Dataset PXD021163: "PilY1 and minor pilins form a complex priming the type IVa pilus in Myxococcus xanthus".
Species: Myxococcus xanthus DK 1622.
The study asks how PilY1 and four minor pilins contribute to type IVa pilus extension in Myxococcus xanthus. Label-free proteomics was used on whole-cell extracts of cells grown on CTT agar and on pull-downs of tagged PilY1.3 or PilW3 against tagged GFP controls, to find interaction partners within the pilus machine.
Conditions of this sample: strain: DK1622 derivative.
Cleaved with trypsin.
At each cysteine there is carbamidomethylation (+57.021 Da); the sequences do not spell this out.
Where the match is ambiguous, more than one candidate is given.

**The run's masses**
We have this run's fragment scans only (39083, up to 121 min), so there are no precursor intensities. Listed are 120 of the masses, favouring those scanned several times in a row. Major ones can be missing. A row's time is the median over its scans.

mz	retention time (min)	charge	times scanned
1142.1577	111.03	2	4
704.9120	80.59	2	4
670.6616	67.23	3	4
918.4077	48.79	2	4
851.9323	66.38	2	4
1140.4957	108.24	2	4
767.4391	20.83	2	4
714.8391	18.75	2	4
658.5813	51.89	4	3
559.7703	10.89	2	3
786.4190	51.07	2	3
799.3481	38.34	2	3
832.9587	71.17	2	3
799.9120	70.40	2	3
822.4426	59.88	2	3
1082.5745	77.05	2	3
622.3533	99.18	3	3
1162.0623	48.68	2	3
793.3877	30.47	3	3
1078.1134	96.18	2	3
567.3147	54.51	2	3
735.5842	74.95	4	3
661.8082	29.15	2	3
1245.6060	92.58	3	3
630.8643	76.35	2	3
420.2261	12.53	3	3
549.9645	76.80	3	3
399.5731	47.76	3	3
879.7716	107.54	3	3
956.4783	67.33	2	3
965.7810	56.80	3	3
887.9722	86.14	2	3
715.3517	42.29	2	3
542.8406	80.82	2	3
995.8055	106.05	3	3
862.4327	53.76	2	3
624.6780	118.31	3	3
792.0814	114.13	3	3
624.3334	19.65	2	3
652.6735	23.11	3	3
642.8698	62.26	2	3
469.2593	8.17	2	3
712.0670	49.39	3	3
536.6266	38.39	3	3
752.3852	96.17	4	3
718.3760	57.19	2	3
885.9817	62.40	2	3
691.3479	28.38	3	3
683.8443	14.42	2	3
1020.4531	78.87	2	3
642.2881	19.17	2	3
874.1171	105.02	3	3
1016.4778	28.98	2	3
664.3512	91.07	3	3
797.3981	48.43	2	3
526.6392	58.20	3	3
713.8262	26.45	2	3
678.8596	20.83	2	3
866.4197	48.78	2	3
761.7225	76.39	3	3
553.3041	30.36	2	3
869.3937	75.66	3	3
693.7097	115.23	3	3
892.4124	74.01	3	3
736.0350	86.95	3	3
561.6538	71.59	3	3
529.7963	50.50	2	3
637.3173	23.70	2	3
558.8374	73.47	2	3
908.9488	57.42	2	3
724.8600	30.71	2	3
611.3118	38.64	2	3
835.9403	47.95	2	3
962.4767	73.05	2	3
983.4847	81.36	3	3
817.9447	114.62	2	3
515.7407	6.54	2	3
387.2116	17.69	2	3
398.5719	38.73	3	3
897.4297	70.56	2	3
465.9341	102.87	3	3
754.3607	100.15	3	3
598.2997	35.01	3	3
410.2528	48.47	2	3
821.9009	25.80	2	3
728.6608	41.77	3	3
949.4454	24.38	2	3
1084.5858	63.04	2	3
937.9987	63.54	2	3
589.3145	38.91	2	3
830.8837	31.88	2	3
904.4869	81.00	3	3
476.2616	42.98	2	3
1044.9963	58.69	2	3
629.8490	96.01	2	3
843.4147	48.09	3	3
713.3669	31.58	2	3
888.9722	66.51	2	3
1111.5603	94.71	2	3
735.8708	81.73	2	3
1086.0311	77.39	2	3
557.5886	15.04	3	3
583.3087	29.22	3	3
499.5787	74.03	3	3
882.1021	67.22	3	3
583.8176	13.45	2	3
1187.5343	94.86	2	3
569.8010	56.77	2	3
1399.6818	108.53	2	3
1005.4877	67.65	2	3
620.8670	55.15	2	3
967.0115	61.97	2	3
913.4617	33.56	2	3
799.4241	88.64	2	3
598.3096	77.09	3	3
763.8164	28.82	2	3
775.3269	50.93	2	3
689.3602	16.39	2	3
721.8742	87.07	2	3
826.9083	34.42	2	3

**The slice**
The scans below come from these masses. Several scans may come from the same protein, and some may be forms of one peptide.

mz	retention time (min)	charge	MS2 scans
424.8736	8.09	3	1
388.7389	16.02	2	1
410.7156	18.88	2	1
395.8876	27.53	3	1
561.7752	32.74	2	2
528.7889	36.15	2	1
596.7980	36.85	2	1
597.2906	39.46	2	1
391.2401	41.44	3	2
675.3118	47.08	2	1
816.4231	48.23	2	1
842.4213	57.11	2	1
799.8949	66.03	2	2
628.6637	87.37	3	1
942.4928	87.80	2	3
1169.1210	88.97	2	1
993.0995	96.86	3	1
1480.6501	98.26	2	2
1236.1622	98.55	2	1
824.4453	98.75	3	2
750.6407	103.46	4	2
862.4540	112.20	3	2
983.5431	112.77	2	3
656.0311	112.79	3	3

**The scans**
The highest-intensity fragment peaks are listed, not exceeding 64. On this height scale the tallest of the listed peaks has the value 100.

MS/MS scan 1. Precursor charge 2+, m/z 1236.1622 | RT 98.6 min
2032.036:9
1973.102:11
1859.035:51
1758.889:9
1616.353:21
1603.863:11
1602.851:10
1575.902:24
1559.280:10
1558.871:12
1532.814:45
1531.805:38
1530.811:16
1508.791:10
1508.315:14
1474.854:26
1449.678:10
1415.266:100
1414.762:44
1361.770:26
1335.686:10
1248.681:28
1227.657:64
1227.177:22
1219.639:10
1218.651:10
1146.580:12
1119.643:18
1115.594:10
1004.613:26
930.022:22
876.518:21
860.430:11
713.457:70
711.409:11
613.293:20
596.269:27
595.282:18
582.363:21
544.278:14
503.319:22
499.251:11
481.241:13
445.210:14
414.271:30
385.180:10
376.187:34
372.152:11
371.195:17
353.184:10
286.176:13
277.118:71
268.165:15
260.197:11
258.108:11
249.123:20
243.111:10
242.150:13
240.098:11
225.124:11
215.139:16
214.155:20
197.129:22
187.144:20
First choice: QIEQNPWTLLEDKYPIGSVIK (confidence 99%)
From: Small ribosomal subunit protein bS1 (rpsA, Q1D5U8)
Fragment ions: [(187.144, "internal TL-CO"), (197.129, "internal TL-H2O"), (214.155, "a2"), (215.139, "internal TL"), (225.124, "b2-NH3"), (240.098, "internal EQ-H2O"), (242.150, "b2"), (243.111, "internal QN"), (258.108, "internal EQ"), (260.197, "y2"), (268.165, "internal PIG"), (353.184, "b3-H2O"), (371.195, "b3"), (372.152, "internal EQN"), (481.241, "b4-H2O"), (499.251, "b4"), (503.319, "y5"), (595.282, "b5-H2O"), (596.269, "b5-NH3"), (613.293, "b5"), (713.457, "y7"), (876.518, "y8"), (930.022, "y16++"), (1004.613, "y9"), (1115.594, "y19++"), (1119.643, "y10"), (1227.657, "p-NH3++"), (1248.681, "y11"), (1361.770, "y12"), (1474.854, "y13"), (1558.871, "y14-NH3"), (1575.902, "y14"), (1758.889, "b14"), (1859.035, "y16")]

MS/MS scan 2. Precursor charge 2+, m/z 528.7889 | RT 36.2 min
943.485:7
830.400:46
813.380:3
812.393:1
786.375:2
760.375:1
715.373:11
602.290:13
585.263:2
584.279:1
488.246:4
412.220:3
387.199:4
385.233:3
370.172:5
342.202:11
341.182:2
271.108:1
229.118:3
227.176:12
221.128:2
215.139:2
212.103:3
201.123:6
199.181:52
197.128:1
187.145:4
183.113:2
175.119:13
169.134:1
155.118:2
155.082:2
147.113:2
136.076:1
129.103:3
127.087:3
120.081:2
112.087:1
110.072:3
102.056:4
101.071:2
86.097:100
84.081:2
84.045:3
First choice: IIDINTPDR (confidence 99%)
From: Small ribosomal subunit protein bS1 (rpsA, Q1D5U8)
Fragment ions: [(86.097, "imm. L/I"), (112.087, "imm. R-NH3"), (175.119, "y1"), (199.181, "a2"), (201.123, "internal ID-CO"), (227.176, "b2"), (229.118, "internal ID"), (342.202, "b3"), (370.172, "y3-NH3"), (387.199, "y3"), (488.246, "y4"), (584.279, "y5-H2O"), (585.263, "y5-NH3"), (602.290, "y5"), (715.373, "y6"), (812.393, "y7-H2O"), (813.380, "y7-NH3"), (830.400, "y7"), (943.485, "y8")]

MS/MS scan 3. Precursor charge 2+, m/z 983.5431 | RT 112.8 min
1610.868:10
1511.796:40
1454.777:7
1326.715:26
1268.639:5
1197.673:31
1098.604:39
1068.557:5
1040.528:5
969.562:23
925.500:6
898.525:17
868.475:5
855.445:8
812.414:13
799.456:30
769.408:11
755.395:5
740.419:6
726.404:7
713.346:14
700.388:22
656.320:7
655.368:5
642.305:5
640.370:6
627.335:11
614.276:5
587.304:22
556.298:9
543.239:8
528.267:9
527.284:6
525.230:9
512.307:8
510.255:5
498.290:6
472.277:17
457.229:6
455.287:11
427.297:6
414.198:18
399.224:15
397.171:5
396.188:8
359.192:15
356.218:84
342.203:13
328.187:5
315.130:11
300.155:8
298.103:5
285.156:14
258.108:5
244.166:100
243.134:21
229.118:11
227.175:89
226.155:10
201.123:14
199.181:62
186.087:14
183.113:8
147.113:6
First choice: ILEVGQEVEAVVLDIDPK (confidence 99%)
From: Small ribosomal subunit protein bS1 (rpsA, Q1D5U8)
Fragment ions: [(147.113, "y1"), (186.087, "internal GQ"), (199.181, "a2"), (201.123, "internal EV-CO"), (226.155, "y2-H2O"), (227.175, "b2"), (229.118, "internal EV"), (243.134, "internal LE"), (244.166, "y2"), (258.108, "internal QE"), (285.156, "internal VGQ"), (300.155, "internal VEA"), (315.130, "internal GQE"), (328.187, "internal VLD"), (342.203, "internal LEV"), (356.218, "b3"), (359.192, "y3"), (399.224, "internal LEVG"), (414.198, "internal EVGQ"), (455.287, "b4"), (457.229, "internal LDID"), (472.277, "y4"), (512.307, "b5"), (587.304, "y5"), (640.370, "b6"), (700.388, "y6"), (769.408, "b7"), (799.456, "y7"), (868.475, "b8"), (898.525, "y8"), (969.562, "y9"), (1068.557, "b10"), (1098.604, "y10"), (1197.673, "y11"), (1326.715, "y12"), (1454.777, "y13"), (1511.796, "y14"), (1610.868, "y15")]

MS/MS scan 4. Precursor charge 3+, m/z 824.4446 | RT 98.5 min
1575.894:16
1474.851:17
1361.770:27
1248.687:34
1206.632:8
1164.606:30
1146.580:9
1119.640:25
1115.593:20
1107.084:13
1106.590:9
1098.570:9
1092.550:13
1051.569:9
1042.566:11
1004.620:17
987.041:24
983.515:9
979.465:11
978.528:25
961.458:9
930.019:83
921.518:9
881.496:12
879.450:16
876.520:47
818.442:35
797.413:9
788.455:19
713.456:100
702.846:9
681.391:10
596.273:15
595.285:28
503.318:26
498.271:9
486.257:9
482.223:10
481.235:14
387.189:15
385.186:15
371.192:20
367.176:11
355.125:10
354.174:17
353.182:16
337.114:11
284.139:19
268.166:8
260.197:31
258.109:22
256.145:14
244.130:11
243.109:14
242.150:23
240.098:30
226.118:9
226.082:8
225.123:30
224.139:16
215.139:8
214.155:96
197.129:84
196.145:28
The same neutral mass as scan 1, in a different charge state and at about the same time. Recurring here: scan 1's y9, y10, y11, y12, y13, y14, y16++ and y19++.
First choice: QIEQNPWTLLEDKYPIGSVIK (confidence 99%)
From: Small ribosomal subunit protein bS1 (rpsA, Q1D5U8)
Fragment ions: [(214.155, "a2"), (215.139, "y4-NH3++"), (224.139, "b2-H2O"), (225.123, "b2-NH3"), (240.098, "internal EQ-H2O"), (242.150, "b2"), (243.109, "internal QN"), (244.130, "internal DK"), (256.145, "internal PW-CO"), (258.109, "internal EQ"), (260.197, "y2"), (268.166, "internal PIG"), (284.139, "internal PW"), (353.182, "b3-H2O"), (367.176, "internal PWT-H2O"), (371.192, "b3"), (385.186, "internal PWT"), (482.223, "b4-NH3"), (486.257, "internal LEDK"), (498.271, "internal PWTL"), (503.318, "y5"), (595.285, "b5-H2O"), (596.273, "b5-NH3"), (681.391, "y12++"), (713.456, "y7"), (788.455, "y14++"), (818.442, "p-H2O+++"), (876.520, "y8"), (881.496, "y15++"), (930.019, "y16++"), (978.528, "y17-NH3++"), (979.465, "b8-H2O"), (987.041, "y17++"), (1004.620, "y9"), (1042.566, "y18-NH3++"), (1092.550, "b9-H2O"), (1106.590, "y19-H2O++"), (1107.084, "y19-NH3++"), (1115.593, "y19++"), (1119.640, "y10"), (1248.687, "y11"), (1361.770, "y12"), (1474.851, "y13"), (1575.894, "y14")]

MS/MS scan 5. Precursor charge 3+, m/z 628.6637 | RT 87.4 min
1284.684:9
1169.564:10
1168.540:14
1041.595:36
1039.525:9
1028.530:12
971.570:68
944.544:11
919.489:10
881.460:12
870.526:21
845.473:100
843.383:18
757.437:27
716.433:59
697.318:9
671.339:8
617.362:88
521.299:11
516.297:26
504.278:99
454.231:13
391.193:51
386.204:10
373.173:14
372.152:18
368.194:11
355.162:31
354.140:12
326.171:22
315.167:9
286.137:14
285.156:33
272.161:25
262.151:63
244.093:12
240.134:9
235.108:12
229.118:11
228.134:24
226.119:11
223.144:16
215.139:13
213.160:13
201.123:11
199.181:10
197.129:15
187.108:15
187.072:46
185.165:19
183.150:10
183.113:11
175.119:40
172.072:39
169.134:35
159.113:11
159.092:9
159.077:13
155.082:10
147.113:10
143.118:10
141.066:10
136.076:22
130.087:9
First choice: GEVSVQAGDPVEVLLESR (confidence 99%)
From: Small ribosomal subunit protein bS1 (rpsA, Q1D5U8)
Fragment ions: [(159.077, "a2"), (159.113, "internal VS-CO"), (169.134, "internal PV-CO"), (175.119, "y1"), (185.165, "internal VL-CO"), (187.072, "b2"), (187.108, "internal VS"), (197.129, "internal PV"), (201.123, "internal EV-CO"), (213.160, "internal VL"), (228.134, "internal VQ"), (229.118, "internal EV"), (244.093, "internal AGD"), (262.151, "y2"), (286.137, "b3"), (315.167, "internal SVQ"), (326.171, "internal PVE"), (355.162, "b4-H2O"), (372.152, "internal QAGD"), (373.173, "b4"), (386.204, "internal SVQA"), (391.193, "y3"), (454.231, "b5-H2O"), (504.278, "y4"), (521.299, "y9++"), (617.362, "y5"), (671.339, "b7"), (716.433, "y6"), (843.383, "b9"), (845.473, "y7"), (944.544, "y8"), (1041.595, "y9"), (1168.540, "b12"), (1284.684, "y12")]

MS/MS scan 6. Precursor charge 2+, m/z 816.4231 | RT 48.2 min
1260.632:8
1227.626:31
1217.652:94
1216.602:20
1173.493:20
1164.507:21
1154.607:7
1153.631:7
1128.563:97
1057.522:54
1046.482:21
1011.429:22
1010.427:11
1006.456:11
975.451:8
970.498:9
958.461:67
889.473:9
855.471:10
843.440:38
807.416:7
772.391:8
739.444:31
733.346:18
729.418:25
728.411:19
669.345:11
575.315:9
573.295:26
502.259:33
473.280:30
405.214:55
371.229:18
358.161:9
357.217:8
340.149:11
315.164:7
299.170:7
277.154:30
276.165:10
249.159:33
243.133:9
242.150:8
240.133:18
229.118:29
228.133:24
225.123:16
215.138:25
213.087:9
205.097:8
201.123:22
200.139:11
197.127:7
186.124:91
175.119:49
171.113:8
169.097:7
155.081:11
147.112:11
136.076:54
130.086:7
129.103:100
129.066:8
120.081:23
First choice: YLQVAVDAAQAPETR (confidence 99%)
From: Conserved domain protein (MXAN_4549, Q1D3Q6)
Fragment ions: [(136.076, "imm. Y"), (169.097, "internal AP"), (171.113, "internal VA"), (175.119, "y1"), (200.139, "internal QV-CO"), (228.133, "internal QV"), (242.150, "internal LQ"), (249.159, "a2"), (276.165, "y2"), (277.154, "b2"), (299.170, "internal QVA"), (405.214, "b3"), (502.259, "y4"), (573.295, "y5"), (575.315, "b5"), (669.345, "y13-H2O++"), (772.391, "y7"), (807.416, "p-H2O++"), (843.440, "y8"), (958.461, "y9"), (1057.522, "y10"), (1128.563, "y11"), (1227.626, "b12")]

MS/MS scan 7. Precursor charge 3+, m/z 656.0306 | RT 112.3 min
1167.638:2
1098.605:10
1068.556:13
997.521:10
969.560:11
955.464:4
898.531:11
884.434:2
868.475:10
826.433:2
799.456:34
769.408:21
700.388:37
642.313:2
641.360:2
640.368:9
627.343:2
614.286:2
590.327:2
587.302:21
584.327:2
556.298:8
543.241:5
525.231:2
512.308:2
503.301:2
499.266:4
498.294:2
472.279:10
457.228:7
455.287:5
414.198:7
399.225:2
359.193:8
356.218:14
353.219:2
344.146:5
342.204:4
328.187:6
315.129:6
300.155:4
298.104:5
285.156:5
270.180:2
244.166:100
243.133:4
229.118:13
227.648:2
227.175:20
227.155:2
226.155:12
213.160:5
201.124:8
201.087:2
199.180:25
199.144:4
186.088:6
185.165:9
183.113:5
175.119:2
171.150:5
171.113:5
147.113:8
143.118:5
Same neutral mass as scan 3, at another charge and at about the same time. Recurring here: scan 3's y3, y4, y5, y6, y7, y8, y9 and y10.
First choice: ILEVGQEVEAVVLDIDPK (confidence 99%)
From: Small ribosomal subunit protein bS1 (rpsA, Q1D5U8)
Fragment ions: [(143.118, "internal AV-CO"), (147.113, "y1"), (171.113, "internal AV"), (171.150, "internal VV-CO"), (185.165, "internal VL-CO"), (186.088, "internal GQ"), (199.144, "internal VV"), (199.180, "a2"), (201.087, "internal EA"), (201.124, "internal EV-CO"), (213.160, "internal VL"), (226.155, "y2-H2O"), (227.155, "y2-H2O iso1"), (227.175, "b2"), (229.118, "internal EV"), (243.133, "internal LE"), (244.166, "y2"), (270.180, "internal AVV"), (285.156, "internal VGQ"), (300.155, "internal VEA"), (315.129, "internal GQE"), (328.187, "internal VLD"), (342.204, "internal LEV"), (344.146, "internal DID"), (356.218, "b3"), (359.193, "y3"), (399.225, "internal LEVG"), (414.198, "internal EVGQ"), (455.287, "b4"), (457.228, "internal LDID"), (472.279, "y4"), (512.308, "b5"), (587.302, "y5"), (640.368, "b6"), (700.388, "y6"), (769.408, "b7"), (799.456, "y7"), (868.475, "b8"), (898.531, "y8"), (969.560, "y9"), (997.521, "b9"), (1068.556, "b10"), (1098.605, "y10")]

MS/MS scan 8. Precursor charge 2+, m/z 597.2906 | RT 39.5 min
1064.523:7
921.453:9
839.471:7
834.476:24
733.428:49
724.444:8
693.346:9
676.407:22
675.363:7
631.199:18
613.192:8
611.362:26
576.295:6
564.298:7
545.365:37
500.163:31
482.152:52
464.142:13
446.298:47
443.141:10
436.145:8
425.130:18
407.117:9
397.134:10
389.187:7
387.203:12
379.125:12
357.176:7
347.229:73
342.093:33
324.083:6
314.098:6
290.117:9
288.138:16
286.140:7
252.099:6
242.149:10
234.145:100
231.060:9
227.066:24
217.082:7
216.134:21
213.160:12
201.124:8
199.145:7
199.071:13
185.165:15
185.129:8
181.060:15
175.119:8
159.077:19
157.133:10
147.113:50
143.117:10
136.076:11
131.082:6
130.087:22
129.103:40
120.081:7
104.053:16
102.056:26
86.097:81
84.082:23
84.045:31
First choice: EN(deam)DTGMVVLSK (confidence 99%)
From: Small ribosomal subunit protein bS1 (rpsA, Q1D5U8)
Fragment ions: [(84.045, "imm. E-H2O"), (84.082, "imm. K-NH3"), (86.097, "imm. L/I"), (102.056, "a1"), (104.053, "imm. M"), (129.103, "y1-H2O"), (130.087, "y1-NH3"), (131.082, "internal TG-CO"), (147.113, "y1"), (159.077, "internal TG"), (185.165, "internal VL-CO"), (199.145, "internal VV"), (201.124, "internal LS"), (213.160, "internal VL"), (216.134, "y2-H2O"), (217.082, "a2"), (227.066, "b2-H2O"), (231.060, "internal N(deam)D"), (234.145, "y2"), (288.138, "internal GMV"), (290.117, "internal TGM"), (342.093, "b3-H2O"), (347.229, "y3"), (387.203, "internal GMVV"), (389.187, "internal TGMV"), (443.141, "b4-H2O"), (446.298, "y4"), (500.163, "b5-H2O"), (545.365, "y5"), (631.199, "b6-H2O"), (676.407, "y6"), (733.428, "y7"), (834.476, "y8"), (1064.523, "y10")]

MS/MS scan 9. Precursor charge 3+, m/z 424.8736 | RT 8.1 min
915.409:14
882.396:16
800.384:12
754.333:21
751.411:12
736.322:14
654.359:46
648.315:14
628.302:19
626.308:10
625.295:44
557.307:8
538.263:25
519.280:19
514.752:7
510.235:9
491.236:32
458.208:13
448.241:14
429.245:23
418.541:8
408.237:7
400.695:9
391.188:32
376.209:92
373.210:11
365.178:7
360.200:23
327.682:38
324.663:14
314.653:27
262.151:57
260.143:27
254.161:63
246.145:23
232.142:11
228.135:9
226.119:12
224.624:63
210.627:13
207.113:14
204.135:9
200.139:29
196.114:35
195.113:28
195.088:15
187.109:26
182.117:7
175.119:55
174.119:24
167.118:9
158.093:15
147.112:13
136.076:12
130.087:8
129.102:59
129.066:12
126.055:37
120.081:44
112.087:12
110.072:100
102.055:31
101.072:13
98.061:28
First choice: RPHGAESFESR (confidence 99%)
From: Conserved domain protein (MXAN_4549, Q1D3Q6)
Fragment ions: [(101.072, "internal GA-CO"), (102.055, "imm. E"), (110.072, "imm. H"), (112.087, "imm. R-NH3"), (120.081, "imm. F"), (129.066, "internal GA"), (158.093, "y1-NH3"), (175.119, "y1"), (187.109, "b3-H2O++"), (195.088, "internal HG"), (196.114, "b3++"), (224.624, "b4++"), (254.161, "b2"), (260.143, "b5++"), (262.151, "y2"), (324.663, "b6++"), (373.210, "b3-H2O"), (448.241, "b4"), (510.235, "y9++"), (519.280, "b5"), (538.263, "y4"), (625.295, "y5"), (648.315, "b6"), (736.322, "y6-H2O"), (754.333, "y6"), (882.396, "y8")]
Apparently also in the isolation window: KNLDATHMQGR (3+), giving y2 232.142, y3 360.200, y5 628.302, y7 800.384, y8 915.409

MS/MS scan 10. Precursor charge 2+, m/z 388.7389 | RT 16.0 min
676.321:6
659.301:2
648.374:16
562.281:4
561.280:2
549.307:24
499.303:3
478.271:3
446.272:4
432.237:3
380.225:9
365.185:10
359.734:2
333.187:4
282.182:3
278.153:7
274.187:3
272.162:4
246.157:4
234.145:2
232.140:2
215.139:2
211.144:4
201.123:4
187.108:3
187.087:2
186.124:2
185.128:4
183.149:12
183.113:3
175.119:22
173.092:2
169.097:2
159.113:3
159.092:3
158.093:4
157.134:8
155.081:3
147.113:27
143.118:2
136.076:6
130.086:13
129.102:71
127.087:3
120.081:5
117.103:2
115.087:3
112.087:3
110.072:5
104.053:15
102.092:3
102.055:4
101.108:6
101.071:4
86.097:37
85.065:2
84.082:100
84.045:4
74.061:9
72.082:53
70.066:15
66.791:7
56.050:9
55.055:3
First choice: KVALSMK (confidence 99%)
From: Small ribosomal subunit protein bS1 (rpsA, Q1D5U8)
Fragment ions: [(72.082, "imm. V"), (84.082, "imm. K-NH3"), (86.097, "imm. L/I"), (101.108, "a1"), (104.053, "imm. M"), (129.102, "y1-H2O"), (130.086, "y1-NH3"), (147.113, "y1"), (211.144, "b2-NH3"), (272.162, "internal ALS"), (278.153, "y2"), (282.182, "b3-NH3"), (365.185, "y3"), (380.225, "p-NH3++"), (478.271, "y4"), (549.307, "y5"), (648.374, "y6")]

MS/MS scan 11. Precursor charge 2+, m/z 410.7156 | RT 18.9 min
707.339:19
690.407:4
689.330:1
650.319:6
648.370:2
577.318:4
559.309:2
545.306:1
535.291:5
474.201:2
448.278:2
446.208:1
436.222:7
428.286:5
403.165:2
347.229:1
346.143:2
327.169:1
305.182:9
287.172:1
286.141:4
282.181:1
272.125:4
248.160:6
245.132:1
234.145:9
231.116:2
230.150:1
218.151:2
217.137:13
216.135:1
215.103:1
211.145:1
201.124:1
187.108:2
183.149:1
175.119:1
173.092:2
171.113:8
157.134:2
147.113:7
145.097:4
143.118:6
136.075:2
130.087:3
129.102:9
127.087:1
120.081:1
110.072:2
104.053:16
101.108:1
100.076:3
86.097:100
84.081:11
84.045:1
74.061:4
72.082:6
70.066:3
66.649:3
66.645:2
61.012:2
First choice: LGDVMASK (confidence 99%)
From: Small ribosomal subunit protein bS1 (rpsA, Q1D5U8)
Fragment ions: [(72.082, "imm. V"), (84.081, "imm. K-NH3"), (86.097, "imm. L/I"), (101.108, "imm. K"), (104.053, "imm. M"), (129.102, "y1-H2O"), (130.087, "y1-NH3"), (143.118, "a2"), (147.113, "y1"), (171.113, "b2"), (187.108, "internal DV-CO"), (215.103, "internal DV"), (216.135, "y2-H2O"), (231.116, "internal VM"), (234.145, "y2"), (272.125, "internal GDV"), (286.141, "b3"), (287.172, "y3-H2O"), (305.182, "y3"), (346.143, "internal DVM"), (403.165, "internal GDVM"), (436.222, "y4"), (535.291, "y5"), (650.319, "y6"), (689.330, "y7-H2O"), (707.339, "y7")]

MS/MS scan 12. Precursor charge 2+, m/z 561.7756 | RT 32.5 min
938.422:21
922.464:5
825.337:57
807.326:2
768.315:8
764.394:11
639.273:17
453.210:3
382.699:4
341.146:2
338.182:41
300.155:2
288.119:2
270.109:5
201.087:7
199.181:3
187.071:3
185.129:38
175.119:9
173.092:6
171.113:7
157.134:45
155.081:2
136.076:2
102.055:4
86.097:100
First choice: ALIGEGEDYR (confidence 99%)
From: Small ribosomal subunit protein bS1 (rpsA, Q1D5U8)
Fragment ions: [(86.097, "imm. L/I"), (102.055, "imm. E"), (136.076, "imm. Y"), (157.134, "a2"), (171.113, "internal IG"), (175.119, "y1"), (185.129, "b2"), (187.071, "internal GE"), (300.155, "internal IGE"), (338.182, "y2"), (453.210, "y3"), (639.273, "y5"), (768.315, "y6"), (807.326, "y7-H2O"), (825.337, "y7"), (938.422, "y8")]

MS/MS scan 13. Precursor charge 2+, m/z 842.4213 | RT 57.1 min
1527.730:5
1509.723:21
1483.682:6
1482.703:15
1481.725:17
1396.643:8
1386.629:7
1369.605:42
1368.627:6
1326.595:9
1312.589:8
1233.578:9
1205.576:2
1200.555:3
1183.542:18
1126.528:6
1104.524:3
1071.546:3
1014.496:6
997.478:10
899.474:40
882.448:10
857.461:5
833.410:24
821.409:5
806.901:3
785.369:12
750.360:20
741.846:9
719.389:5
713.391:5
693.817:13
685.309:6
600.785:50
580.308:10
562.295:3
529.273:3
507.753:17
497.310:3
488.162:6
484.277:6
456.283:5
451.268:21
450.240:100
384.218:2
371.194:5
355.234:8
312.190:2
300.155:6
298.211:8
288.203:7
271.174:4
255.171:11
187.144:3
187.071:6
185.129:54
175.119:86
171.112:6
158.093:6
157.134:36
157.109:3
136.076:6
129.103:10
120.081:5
Relative to scan 12, this peptide measures about 561.29 Da heavier. The peaks in common include scan 12's b2 and y1. Shifted by that mass: that scan's y2 to 899.474 (y6 here), y3 to 1014.496 (y7 here), y5 to 1200.555 (y9 here), y7 to 1386.629 (y11 here).
First choice: ALIGEGEDYREYLR (confidence 99%)
From: Small ribosomal subunit protein bS1 (rpsA, Q1D5U8)
Fragment ions: [(136.076, "imm. Y"), (157.109, "y1-H2O"), (157.134, "a2"), (158.093, "y1-NH3"), (171.112, "internal IG"), (175.119, "y1"), (185.129, "b2"), (187.071, "internal GE"), (271.174, "y2-NH3"), (288.203, "y2"), (298.211, "b3"), (300.155, "internal IGE"), (355.234, "b4"), (451.268, "y3"), (456.283, "a5"), (484.277, "b5"), (507.753, "y7++"), (562.295, "y4-H2O"), (580.308, "y4"), (600.785, "y9++"), (685.309, "y11-NH3++"), (693.817, "y11++"), (719.389, "y5-NH3"), (741.846, "y12-NH3++"), (750.360, "y12++"), (785.369, "b8"), (806.901, "y13++"), (833.410, "p-H2O++"), (882.448, "y6-NH3"), (899.474, "y6"), (997.478, "y7-NH3"), (1014.496, "y7"), (1104.524, "b10"), (1183.542, "y9-NH3"), (1200.555, "y9"), (1205.576, "a11"), (1233.578, "b11"), (1312.589, "y10-NH3"), (1368.627, "y11-H2O"), (1369.605, "y11-NH3"), (1386.629, "y11"), (1396.643, "b12"), (1481.725, "a13"), (1509.723, "b13")]

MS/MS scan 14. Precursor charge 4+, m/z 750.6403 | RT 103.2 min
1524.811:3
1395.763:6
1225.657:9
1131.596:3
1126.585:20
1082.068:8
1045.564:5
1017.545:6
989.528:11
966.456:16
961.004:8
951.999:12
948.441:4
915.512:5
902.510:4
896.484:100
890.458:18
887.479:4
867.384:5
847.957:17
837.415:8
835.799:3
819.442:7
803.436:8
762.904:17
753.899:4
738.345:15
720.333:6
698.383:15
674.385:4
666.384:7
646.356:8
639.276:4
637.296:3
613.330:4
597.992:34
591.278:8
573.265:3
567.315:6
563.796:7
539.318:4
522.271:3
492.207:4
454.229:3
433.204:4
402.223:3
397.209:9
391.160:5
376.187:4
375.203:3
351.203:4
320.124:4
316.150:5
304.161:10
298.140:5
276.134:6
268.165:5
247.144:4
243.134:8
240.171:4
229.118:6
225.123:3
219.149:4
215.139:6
First choice: VTDFGAFVEIEPGIEGLVHVSELKEER (confidence 99%)
From: Small ribosomal subunit protein bS1 (rpsA, Q1D5U8)
Fragment ions: [(215.139, "internal EI-CO"), (219.149, "internal FV-CO"), (225.123, "internal EI-H2O"), (229.118, "internal VE"), (243.134, "internal EI"), (247.144, "internal FV"), (268.165, "internal PGI"), (276.134, "internal FGA"), (298.140, "b3-H2O"), (304.161, "y2"), (316.150, "b3"), (320.124, "internal DFG"), (375.203, "internal GAFV"), (376.187, "internal FVE"), (391.160, "internal DFGA"), (397.209, "internal IEPG"), (433.204, "y3"), (454.229, "internal PGIEG"), (563.796, "y9++"), (567.315, "internal PGIEGL"), (573.265, "b6-H2O"), (591.278, "b6"), (597.992, "y16+++"), (613.330, "y10++"), (674.385, "y5"), (698.383, "y12++"), (720.333, "b7-H2O"), (738.345, "b7"), (753.899, "y13-H2O++"), (762.904, "y13++"), (819.442, "y14++"), (837.415, "b8"), (847.957, "y15++"), (887.479, "y16-H2O++"), (890.458, "y7"), (896.484, "y16++"), (948.441, "b9-H2O"), (951.999, "y17-H2O++"), (961.004, "y17++"), (966.456, "b9"), (989.528, "y8"), (1017.545, "y18++"), (1082.068, "y19++"), (1126.585, "y9"), (1131.596, "y20++"), (1225.657, "y10"), (1395.763, "y12"), (1524.811, "y13")]

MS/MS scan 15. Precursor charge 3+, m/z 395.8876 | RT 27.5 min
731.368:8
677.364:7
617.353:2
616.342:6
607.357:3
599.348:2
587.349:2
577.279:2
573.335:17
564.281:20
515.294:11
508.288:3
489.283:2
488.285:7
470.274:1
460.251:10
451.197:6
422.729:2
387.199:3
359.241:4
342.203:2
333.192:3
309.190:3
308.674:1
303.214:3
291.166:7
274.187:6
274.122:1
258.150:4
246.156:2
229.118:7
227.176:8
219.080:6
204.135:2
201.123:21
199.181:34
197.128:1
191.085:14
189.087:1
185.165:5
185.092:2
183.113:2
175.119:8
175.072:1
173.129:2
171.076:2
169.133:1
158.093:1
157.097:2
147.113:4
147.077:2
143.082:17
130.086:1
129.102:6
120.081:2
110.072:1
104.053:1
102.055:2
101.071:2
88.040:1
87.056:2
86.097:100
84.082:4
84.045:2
Against scan 2, this peptide measures about 129.08 Da heavier. Recurring here: scan 2's b2 and b3. Shifted by that mass: that scan's y5 to 731.368 (y6 here).
First choice: IIDIN(deam)TPDRK (confidence 99%)
From: Small ribosomal subunit protein bS1 (rpsA, Q1D5U8)
Fragment ions: [(84.082, "imm. K-NH3"), (86.097, "imm. L/I"), (88.040, "imm. D"), (129.102, "y1-H2O"), (130.086, "y1-NH3"), (147.113, "y1"), (199.181, "a2"), (201.123, "internal ID-CO"), (227.176, "b2"), (229.118, "internal ID"), (258.150, "y4++"), (303.214, "y2"), (308.674, "y5++"), (342.203, "b3"), (422.729, "y7++"), (515.294, "y4"), (616.342, "y5"), (731.368, "y6")]

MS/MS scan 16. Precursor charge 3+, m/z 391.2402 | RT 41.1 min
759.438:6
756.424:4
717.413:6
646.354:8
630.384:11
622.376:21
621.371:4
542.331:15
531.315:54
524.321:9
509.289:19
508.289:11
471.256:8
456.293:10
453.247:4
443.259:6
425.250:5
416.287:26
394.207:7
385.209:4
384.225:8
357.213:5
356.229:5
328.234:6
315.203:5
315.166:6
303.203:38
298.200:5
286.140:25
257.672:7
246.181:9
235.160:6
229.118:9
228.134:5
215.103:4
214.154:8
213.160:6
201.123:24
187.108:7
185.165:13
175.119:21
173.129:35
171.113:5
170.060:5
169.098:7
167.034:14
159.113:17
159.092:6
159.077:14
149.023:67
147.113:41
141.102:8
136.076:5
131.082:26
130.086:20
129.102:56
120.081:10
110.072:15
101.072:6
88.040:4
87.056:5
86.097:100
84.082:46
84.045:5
First choice: VKGGLSVDIGVK (confidence 99%)
From: Small ribosomal subunit protein bS1 (rpsA, Q1D5U8)
Fragment ions: [(84.082, "imm. K-NH3"), (86.097, "imm. L/I"), (88.040, "imm. D"), (129.102, "y1-H2O"), (130.086, "y1-NH3"), (147.113, "y1"), (228.134, "internal GGL"), (246.181, "y2"), (286.140, "internal DIG"), (303.203, "y3"), (315.166, "internal GGLS"), (356.229, "internal KGGL"), (357.213, "internal GLSV"), (385.209, "internal VDIG"), (416.287, "y4"), (524.321, "b6-H2O"), (531.315, "y5"), (542.331, "b6"), (630.384, "y6"), (717.413, "y7"), (756.424, "b8")]

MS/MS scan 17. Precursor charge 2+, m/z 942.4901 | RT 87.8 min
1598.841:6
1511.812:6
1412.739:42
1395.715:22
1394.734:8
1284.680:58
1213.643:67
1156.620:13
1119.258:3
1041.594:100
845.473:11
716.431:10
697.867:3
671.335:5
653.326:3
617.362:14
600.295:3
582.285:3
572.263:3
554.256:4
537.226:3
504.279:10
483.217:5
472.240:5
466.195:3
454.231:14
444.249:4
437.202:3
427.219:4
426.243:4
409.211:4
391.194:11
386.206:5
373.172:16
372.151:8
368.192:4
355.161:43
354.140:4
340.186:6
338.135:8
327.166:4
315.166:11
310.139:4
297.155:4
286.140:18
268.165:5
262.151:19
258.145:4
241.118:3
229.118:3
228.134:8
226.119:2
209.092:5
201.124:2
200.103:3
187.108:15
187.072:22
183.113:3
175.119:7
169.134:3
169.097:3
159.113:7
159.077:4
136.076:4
Same neutral mass as scan 5, in a different charge state and at about the same time. The peaks in common include scan 5's y2, y3, y4, y5, y6, y7, y9 and y12.
First choice: GEVSVQAGDPVEVLLESR (confidence 99%)
From: Small ribosomal subunit protein bS1 (rpsA, Q1D5U8)
Fragment ions: [(159.077, "a2"), (159.113, "internal VS-CO"), (169.097, "internal VS-H2O"), (175.119, "y1"), (187.072, "b2"), (187.108, "internal VS"), (200.103, "internal QA"), (201.124, "internal EV-CO"), (228.134, "internal VQ"), (229.118, "internal EV"), (258.145, "a3"), (262.151, "y2"), (286.140, "b3"), (297.155, "internal SVQ-H2O"), (315.166, "internal SVQ"), (355.161, "b4-H2O"), (372.151, "internal QAGD"), (373.172, "b4"), (386.206, "internal SVQA"), (391.194, "y3"), (454.231, "b5-H2O"), (472.240, "b5"), (504.279, "y4"), (582.285, "b6-H2O"), (600.295, "b6"), (617.362, "y5"), (653.326, "b7-H2O"), (671.335, "b7"), (697.867, "y13-H2O++"), (716.431, "y6"), (845.473, "y7"), (1041.594, "y9"), (1156.620, "y10"), (1213.643, "y11"), (1284.680, "y12"), (1394.734, "y13-H2O"), (1395.715, "y13-NH3"), (1412.739, "y13"), (1511.812, "y14"), (1598.841, "y15")]

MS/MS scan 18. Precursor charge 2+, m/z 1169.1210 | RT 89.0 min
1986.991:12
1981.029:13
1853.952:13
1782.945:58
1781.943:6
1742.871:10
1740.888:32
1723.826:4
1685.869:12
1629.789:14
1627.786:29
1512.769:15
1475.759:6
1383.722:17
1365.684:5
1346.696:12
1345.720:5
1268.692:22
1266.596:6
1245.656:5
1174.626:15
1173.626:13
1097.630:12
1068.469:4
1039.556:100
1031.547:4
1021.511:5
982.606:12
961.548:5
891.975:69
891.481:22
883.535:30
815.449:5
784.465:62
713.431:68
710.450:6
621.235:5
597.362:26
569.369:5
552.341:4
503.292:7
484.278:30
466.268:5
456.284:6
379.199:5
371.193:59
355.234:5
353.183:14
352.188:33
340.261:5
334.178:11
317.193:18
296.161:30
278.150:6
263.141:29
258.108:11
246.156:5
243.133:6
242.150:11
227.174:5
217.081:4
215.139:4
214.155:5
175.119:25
First choice: IEQLLLDEDGNDVVAPLSVAAR (confidence 99%)
From: Exodeoxyribonuclease 7 small subunit (xseB, Q1D3G1)
Fragment ions: [(175.119, "y1"), (214.155, "internal QL-CO"), (215.139, "a2"), (227.174, "internal LL"), (242.150, "internal QL"), (243.133, "b2"), (246.156, "y2"), (258.108, "internal EQ"), (317.193, "y3"), (340.261, "internal LLL"), (353.183, "b3-H2O"), (355.234, "internal QLL"), (371.193, "b3"), (456.284, "a4"), (466.268, "b4-H2O"), (484.278, "b4"), (503.292, "y5"), (569.369, "a5"), (597.362, "b5"), (710.450, "b6"), (713.431, "y7"), (784.465, "y8"), (883.535, "y9"), (982.606, "y10"), (1039.556, "y20-NH3++"), (1097.630, "y11"), (1268.692, "y13"), (1383.722, "y14"), (1512.769, "y15"), (1627.786, "y16"), (1740.888, "y17"), (1853.952, "y18")]

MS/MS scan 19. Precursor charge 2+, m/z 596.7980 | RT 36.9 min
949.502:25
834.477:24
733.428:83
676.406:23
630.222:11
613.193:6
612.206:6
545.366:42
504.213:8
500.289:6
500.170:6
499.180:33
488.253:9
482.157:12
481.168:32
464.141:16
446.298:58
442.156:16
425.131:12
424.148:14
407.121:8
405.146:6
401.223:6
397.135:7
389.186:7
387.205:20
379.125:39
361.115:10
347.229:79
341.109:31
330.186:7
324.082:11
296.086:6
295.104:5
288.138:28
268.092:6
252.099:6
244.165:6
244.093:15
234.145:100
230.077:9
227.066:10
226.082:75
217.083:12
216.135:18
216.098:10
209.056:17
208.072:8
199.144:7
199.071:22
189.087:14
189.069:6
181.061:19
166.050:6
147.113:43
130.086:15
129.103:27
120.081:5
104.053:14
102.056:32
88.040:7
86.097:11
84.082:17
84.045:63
Relative to scan 8, this peptide measures about 0.99 Da lighter. Shared peaks include that scan's y1, y2, y3, y4, y5, y6, y7 and y8.
First choice: ENDTGMVVLSK (confidence 99%)
From: Small ribosomal subunit protein bS1 (rpsA, Q1D5U8)
Fragment ions: [(84.045, "imm. E-H2O"), (84.082, "imm. K-NH3"), (86.097, "imm. L/I"), (88.040, "imm. D"), (102.056, "a1"), (104.053, "imm. M"), (129.103, "y1-H2O"), (130.086, "y1-NH3"), (147.113, "y1"), (189.069, "internal GM"), (189.087, "internal DT-CO"), (199.071, "internal DT-H2O"), (199.144, "internal VV"), (216.098, "a2"), (216.135, "y2-H2O"), (217.083, "internal DT"), (226.082, "b2-H2O"), (227.066, "b2-NH3"), (230.077, "internal ND"), (234.145, "y2"), (244.093, "b2"), (288.138, "internal GMV"), (330.186, "internal MVV"), (341.109, "b3-H2O"), (347.229, "y3"), (387.205, "internal GMVV"), (389.186, "internal TGMV"), (405.146, "internal DTGM"), (442.156, "b4-H2O"), (446.298, "y4"), (499.180, "b5-H2O"), (545.366, "y5"), (630.222, "b6-H2O"), (676.406, "y6"), (733.428, "y7"), (834.477, "y8"), (949.502, "y9")]

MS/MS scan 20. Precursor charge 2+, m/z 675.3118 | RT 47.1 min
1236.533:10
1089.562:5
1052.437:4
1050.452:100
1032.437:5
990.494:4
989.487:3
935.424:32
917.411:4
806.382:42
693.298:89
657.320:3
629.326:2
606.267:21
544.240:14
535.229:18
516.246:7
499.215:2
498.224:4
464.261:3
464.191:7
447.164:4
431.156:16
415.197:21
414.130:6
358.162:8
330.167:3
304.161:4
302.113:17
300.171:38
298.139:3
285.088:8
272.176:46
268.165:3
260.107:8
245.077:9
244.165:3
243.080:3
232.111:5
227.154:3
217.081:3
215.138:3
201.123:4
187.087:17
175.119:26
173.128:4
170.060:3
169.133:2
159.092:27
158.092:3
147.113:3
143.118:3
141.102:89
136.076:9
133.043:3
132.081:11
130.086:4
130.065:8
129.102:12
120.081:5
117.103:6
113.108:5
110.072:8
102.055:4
First choice: IWDEISAACER (confidence 99%)
From: Small ribosomal subunit protein bS1 (rpsA, Q1D5U8)
Fragment ions: [(102.055, "imm. E"), (133.043, "imm. C(cam)"), (158.092, "y1-NH3"), (159.092, "imm. W"), (173.128, "internal IS-CO"), (175.119, "y1"), (201.123, "internal IS"), (217.081, "internal DE-CO"), (245.077, "internal DE"), (272.176, "a2"), (300.171, "b2"), (302.113, "internal WD"), (304.161, "y2"), (330.167, "internal EIS"), (358.162, "internal DEI"), (415.197, "b3"), (431.156, "internal WDE"), (447.164, "y3-NH3"), (464.191, "y3"), (516.246, "a4"), (535.229, "y4"), (544.240, "b4"), (606.267, "y5"), (629.326, "a5"), (657.320, "b5"), (693.298, "y6"), (806.382, "y7"), (917.411, "y8-H2O"), (935.424, "y8"), (1032.437, "y9-H2O"), (1050.452, "y9"), (1236.533, "y10")]

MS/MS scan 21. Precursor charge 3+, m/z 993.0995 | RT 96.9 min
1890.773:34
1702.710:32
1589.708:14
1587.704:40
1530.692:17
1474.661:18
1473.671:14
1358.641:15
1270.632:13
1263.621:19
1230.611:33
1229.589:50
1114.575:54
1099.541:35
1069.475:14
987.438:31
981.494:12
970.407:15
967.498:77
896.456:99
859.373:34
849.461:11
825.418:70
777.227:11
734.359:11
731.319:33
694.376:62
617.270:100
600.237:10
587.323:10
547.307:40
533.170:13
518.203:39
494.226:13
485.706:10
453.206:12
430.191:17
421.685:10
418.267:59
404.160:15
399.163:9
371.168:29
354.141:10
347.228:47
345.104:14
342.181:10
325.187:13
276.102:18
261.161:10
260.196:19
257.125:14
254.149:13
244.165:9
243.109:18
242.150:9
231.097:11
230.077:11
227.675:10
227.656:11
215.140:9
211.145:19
First choice: M(ox)QQNVNQQVGMDGGDEDFAAMFEASLK picked at isotope +1 (confidence 99%)
From: Small ribosomal subunit protein bS1 (rpsA, Q1D5U8)
Fragment ions: [(230.077, "internal DGG"), (243.109, "internal QN"), (257.125, "internal QQ"), (260.196, "y2"), (276.102, "b2"), (345.104, "internal DGGD"), (347.228, "y3"), (371.168, "internal QQN"), (404.160, "b3"), (418.267, "y4"), (518.203, "b4"), (547.307, "y5"), (600.237, "b5-NH3"), (617.270, "b5"), (694.376, "y6"), (731.319, "b6"), (825.418, "y7"), (859.373, "b7"), (896.456, "y8"), (967.498, "y9"), (970.407, "b8-NH3"), (987.438, "b8"), (1069.475, "b9-NH3"), (1114.575, "y10"), (1229.589, "y11"), (1358.641, "y12"), (1473.671, "y13"), (1474.661, "y13 iso1"), (1530.692, "y14"), (1587.704, "y15"), (1702.710, "y16"), (1890.773, "y18")]

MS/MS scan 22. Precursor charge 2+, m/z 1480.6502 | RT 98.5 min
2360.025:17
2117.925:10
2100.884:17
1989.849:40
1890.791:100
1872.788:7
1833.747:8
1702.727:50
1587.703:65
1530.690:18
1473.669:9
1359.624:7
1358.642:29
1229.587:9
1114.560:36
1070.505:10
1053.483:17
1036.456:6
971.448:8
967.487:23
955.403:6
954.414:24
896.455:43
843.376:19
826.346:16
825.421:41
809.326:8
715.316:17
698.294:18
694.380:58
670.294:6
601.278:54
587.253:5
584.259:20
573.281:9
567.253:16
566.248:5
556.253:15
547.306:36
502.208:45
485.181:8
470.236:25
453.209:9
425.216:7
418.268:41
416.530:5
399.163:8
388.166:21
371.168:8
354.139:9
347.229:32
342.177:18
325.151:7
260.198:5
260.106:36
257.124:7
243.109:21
First choice: MQQNVNQQVGMDGGDEDFAAMFEASLK (confidence 99%)
From: Small ribosomal subunit protein bS1 (rpsA, Q1D5U8)
Fragment ions: [(243.109, "internal QN"), (257.124, "internal QQ"), (260.106, "b2"), (260.198, "y2"), (342.177, "internal QNV"), (347.229, "y3"), (371.168, "internal QQN"), (388.166, "b3"), (418.268, "y4"), (470.236, "internal QQNV"), (485.181, "b4-NH3"), (502.208, "b4"), (547.306, "y5"), (573.281, "a5"), (584.259, "b5-NH3"), (601.278, "b5"), (694.380, "y6"), (698.294, "b6-NH3"), (715.316, "b6"), (825.421, "y7"), (826.346, "b7-NH3"), (843.376, "b7"), (896.455, "y8"), (954.414, "b8-NH3"), (967.487, "y9"), (971.448, "b8"), (1053.483, "b9-NH3"), (1070.505, "b9"), (1114.560, "y10"), (1229.587, "y11"), (1358.642, "y12"), (1473.669, "y13"), (1530.690, "y14"), (1587.703, "y15"), (1702.727, "y16"), (1833.747, "y17"), (1872.788, "y18-H2O"), (1890.791, "y18"), (1989.849, "y19"), (2100.884, "y20-NH3"), (2117.925, "y20"), (2360.025, "y22")]

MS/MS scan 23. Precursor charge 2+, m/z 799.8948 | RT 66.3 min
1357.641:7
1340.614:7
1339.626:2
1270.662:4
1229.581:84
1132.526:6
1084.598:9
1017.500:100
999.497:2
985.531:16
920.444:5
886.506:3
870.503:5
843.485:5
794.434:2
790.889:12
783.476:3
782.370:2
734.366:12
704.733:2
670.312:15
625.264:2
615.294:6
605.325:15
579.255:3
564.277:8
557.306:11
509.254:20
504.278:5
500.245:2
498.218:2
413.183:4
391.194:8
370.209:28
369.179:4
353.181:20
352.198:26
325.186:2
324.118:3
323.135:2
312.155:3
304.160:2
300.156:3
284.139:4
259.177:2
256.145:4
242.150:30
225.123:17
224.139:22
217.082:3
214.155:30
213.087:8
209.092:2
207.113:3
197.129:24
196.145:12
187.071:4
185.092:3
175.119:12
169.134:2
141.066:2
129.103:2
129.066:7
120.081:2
First choice: QLQPDPWETLSER (confidence 99%)
From: Small ribosomal subunit protein bS1 (rpsA, Q1D5U8)
Fragment ions: [(175.119, "y1"), (185.092, "internal PD-CO"), (213.087, "internal PD"), (214.155, "a2"), (217.082, "internal SE"), (224.139, "b2-H2O"), (225.123, "b2-NH3"), (242.150, "b2"), (256.145, "internal PW-CO"), (284.139, "internal PW"), (304.160, "y2"), (352.198, "b3-H2O"), (353.181, "b3-NH3"), (370.209, "b3"), (391.194, "y3"), (413.183, "internal PWE"), (500.245, "y8-H2O++"), (504.278, "y4"), (509.254, "y8++"), (564.277, "b5-H2O"), (605.325, "y5"), (615.294, "y10++"), (625.264, "internal PDPWE"), (670.312, "y11-H2O++"), (734.366, "y6"), (790.889, "p-H2O++"), (920.444, "y7"), (999.497, "y8-H2O"), (1017.500, "y8"), (1132.526, "y9"), (1229.581, "y10"), (1339.626, "y11-H2O"), (1340.614, "y11-NH3"), (1357.641, "y11")]

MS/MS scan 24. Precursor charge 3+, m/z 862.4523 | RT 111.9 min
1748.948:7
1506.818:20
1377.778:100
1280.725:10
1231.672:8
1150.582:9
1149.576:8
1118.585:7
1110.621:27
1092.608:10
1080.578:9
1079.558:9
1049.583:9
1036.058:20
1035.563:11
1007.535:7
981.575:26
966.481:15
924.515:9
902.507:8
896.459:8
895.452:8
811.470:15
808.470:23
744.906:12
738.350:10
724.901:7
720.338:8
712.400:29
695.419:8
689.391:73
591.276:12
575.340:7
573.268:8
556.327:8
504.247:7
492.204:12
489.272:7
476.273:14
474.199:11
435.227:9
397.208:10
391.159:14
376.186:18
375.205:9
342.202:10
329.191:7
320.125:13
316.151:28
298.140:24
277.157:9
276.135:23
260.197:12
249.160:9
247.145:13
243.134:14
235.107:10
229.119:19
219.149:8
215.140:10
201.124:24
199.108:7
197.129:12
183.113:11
Against scan 14, the neutral mass is about 414.20 Da lighter. Recurring here: scan 14's b3, b6 and b7. Moved by the same mass: scan 14's y7 to 476.273 (y4 here), y8 to 575.340 (y5 here), y9 to 712.400 (y6 here), y10 to 811.470 (y7 here), y12 to 981.575 (y9 here).
First choice: VTDFGAFVEIEPGIEGLVHVSELK (confidence 99%)
From: Small ribosomal subunit protein bS1 (rpsA, Q1D5U8)
Fragment ions: [(183.113, "b2-H2O"), (201.124, "b2"), (215.140, "internal EI-CO"), (219.149, "internal FV-CO"), (229.119, "internal VE"), (243.134, "internal EI"), (247.145, "internal FV"), (260.197, "y2"), (276.135, "internal FGA"), (298.140, "b3-H2O"), (316.151, "b3"), (320.125, "internal DFG"), (342.202, "internal VEI"), (375.205, "internal GAFV"), (376.186, "internal FVE"), (391.159, "internal DFGA"), (397.208, "internal IEPG"), (476.273, "y4"), (489.272, "internal FVEI"), (573.268, "b6-H2O"), (575.340, "y5"), (591.276, "b6"), (689.391, "y13++"), (712.400, "y6"), (720.338, "b7-H2O"), (738.350, "b7"), (744.906, "y14-H2O++"), (811.470, "y7"), (924.515, "y17++"), (981.575, "y9"), (1092.608, "y10-H2O"), (1110.621, "y10"), (1280.725, "y12"), (1377.778, "y13"), (1506.818, "y14"), (1748.948, "y16")]

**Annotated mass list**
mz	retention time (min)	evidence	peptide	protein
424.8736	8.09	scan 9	RPHGAESFESR	Conserved domain protein (Q1D3Q6)
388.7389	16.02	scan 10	KVALSMK	rpsA
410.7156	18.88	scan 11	LGDVMASK	rpsA
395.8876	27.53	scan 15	IIDIN(deam)TPDRK	rpsA
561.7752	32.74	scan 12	ALIGEGEDYR	rpsA
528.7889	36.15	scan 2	IIDINTPDR	rpsA
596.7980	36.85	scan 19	ENDTGMVVLSK	rpsA
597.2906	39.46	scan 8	EN(deam)DTGMVVLSK	rpsA
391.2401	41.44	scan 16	VKGGLSVDIGVK	rpsA
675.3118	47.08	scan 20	IWDEISAACER	rpsA
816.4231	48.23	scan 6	YLQVAVDAAQAPETR	Conserved domain protein (Q1D3Q6)
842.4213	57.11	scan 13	ALIGEGEDYREYLR	rpsA
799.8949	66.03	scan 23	QLQPDPWETLSER	rpsA
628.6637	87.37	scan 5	GEVSVQAGDPVEVLLESR	rpsA
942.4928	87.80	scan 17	GEVSVQAGDPVEVLLESR	rpsA
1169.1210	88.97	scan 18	IEQLLLDEDGNDVVAPLSVAAR	xseB
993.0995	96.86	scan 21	M(ox)QQNVNQQVGMDGGDEDFAAMFEASLK picked at isotope +1	rpsA
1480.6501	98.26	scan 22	MQQNVNQQVGMDGGDEDFAAMFEASLK	rpsA
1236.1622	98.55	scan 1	QIEQNPWTLLEDKYPIGSVIK	rpsA
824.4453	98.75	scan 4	QIEQNPWTLLEDKYPIGSVIK	rpsA
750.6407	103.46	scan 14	VTDFGAFVEIEPGIEGLVHVSELKEER	rpsA
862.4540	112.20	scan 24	VTDFGAFVEIEPGIEGLVHVSELK	rpsA
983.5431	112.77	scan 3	ILEVGQEVEAVVLDIDPK	rpsA
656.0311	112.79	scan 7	ILEVGQEVEAVVLDIDPK	rpsA

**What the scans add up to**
- Scans 1, 2, 3, 4, 5, 7, 8, 10, 11, 12, 13, 14, 15, 16, 17, 19, 20, 21, 22, 23 and 24: 16 peptides of Small ribosomal subunit protein bS1 (rpsA, Q1D5U8). These scans cover residues 1-27, 75-103, 111-121, 133-144, 337-354, 364-384, 451-463, 477-503, 521-550 and 560-567 of its 570 residues.
- Scans 6 and 9: 2 peptides of Conserved domain protein (MXAN_4549, Q1D3Q6). These scans cover residues 187-197 and 235-249 of its 634 residues.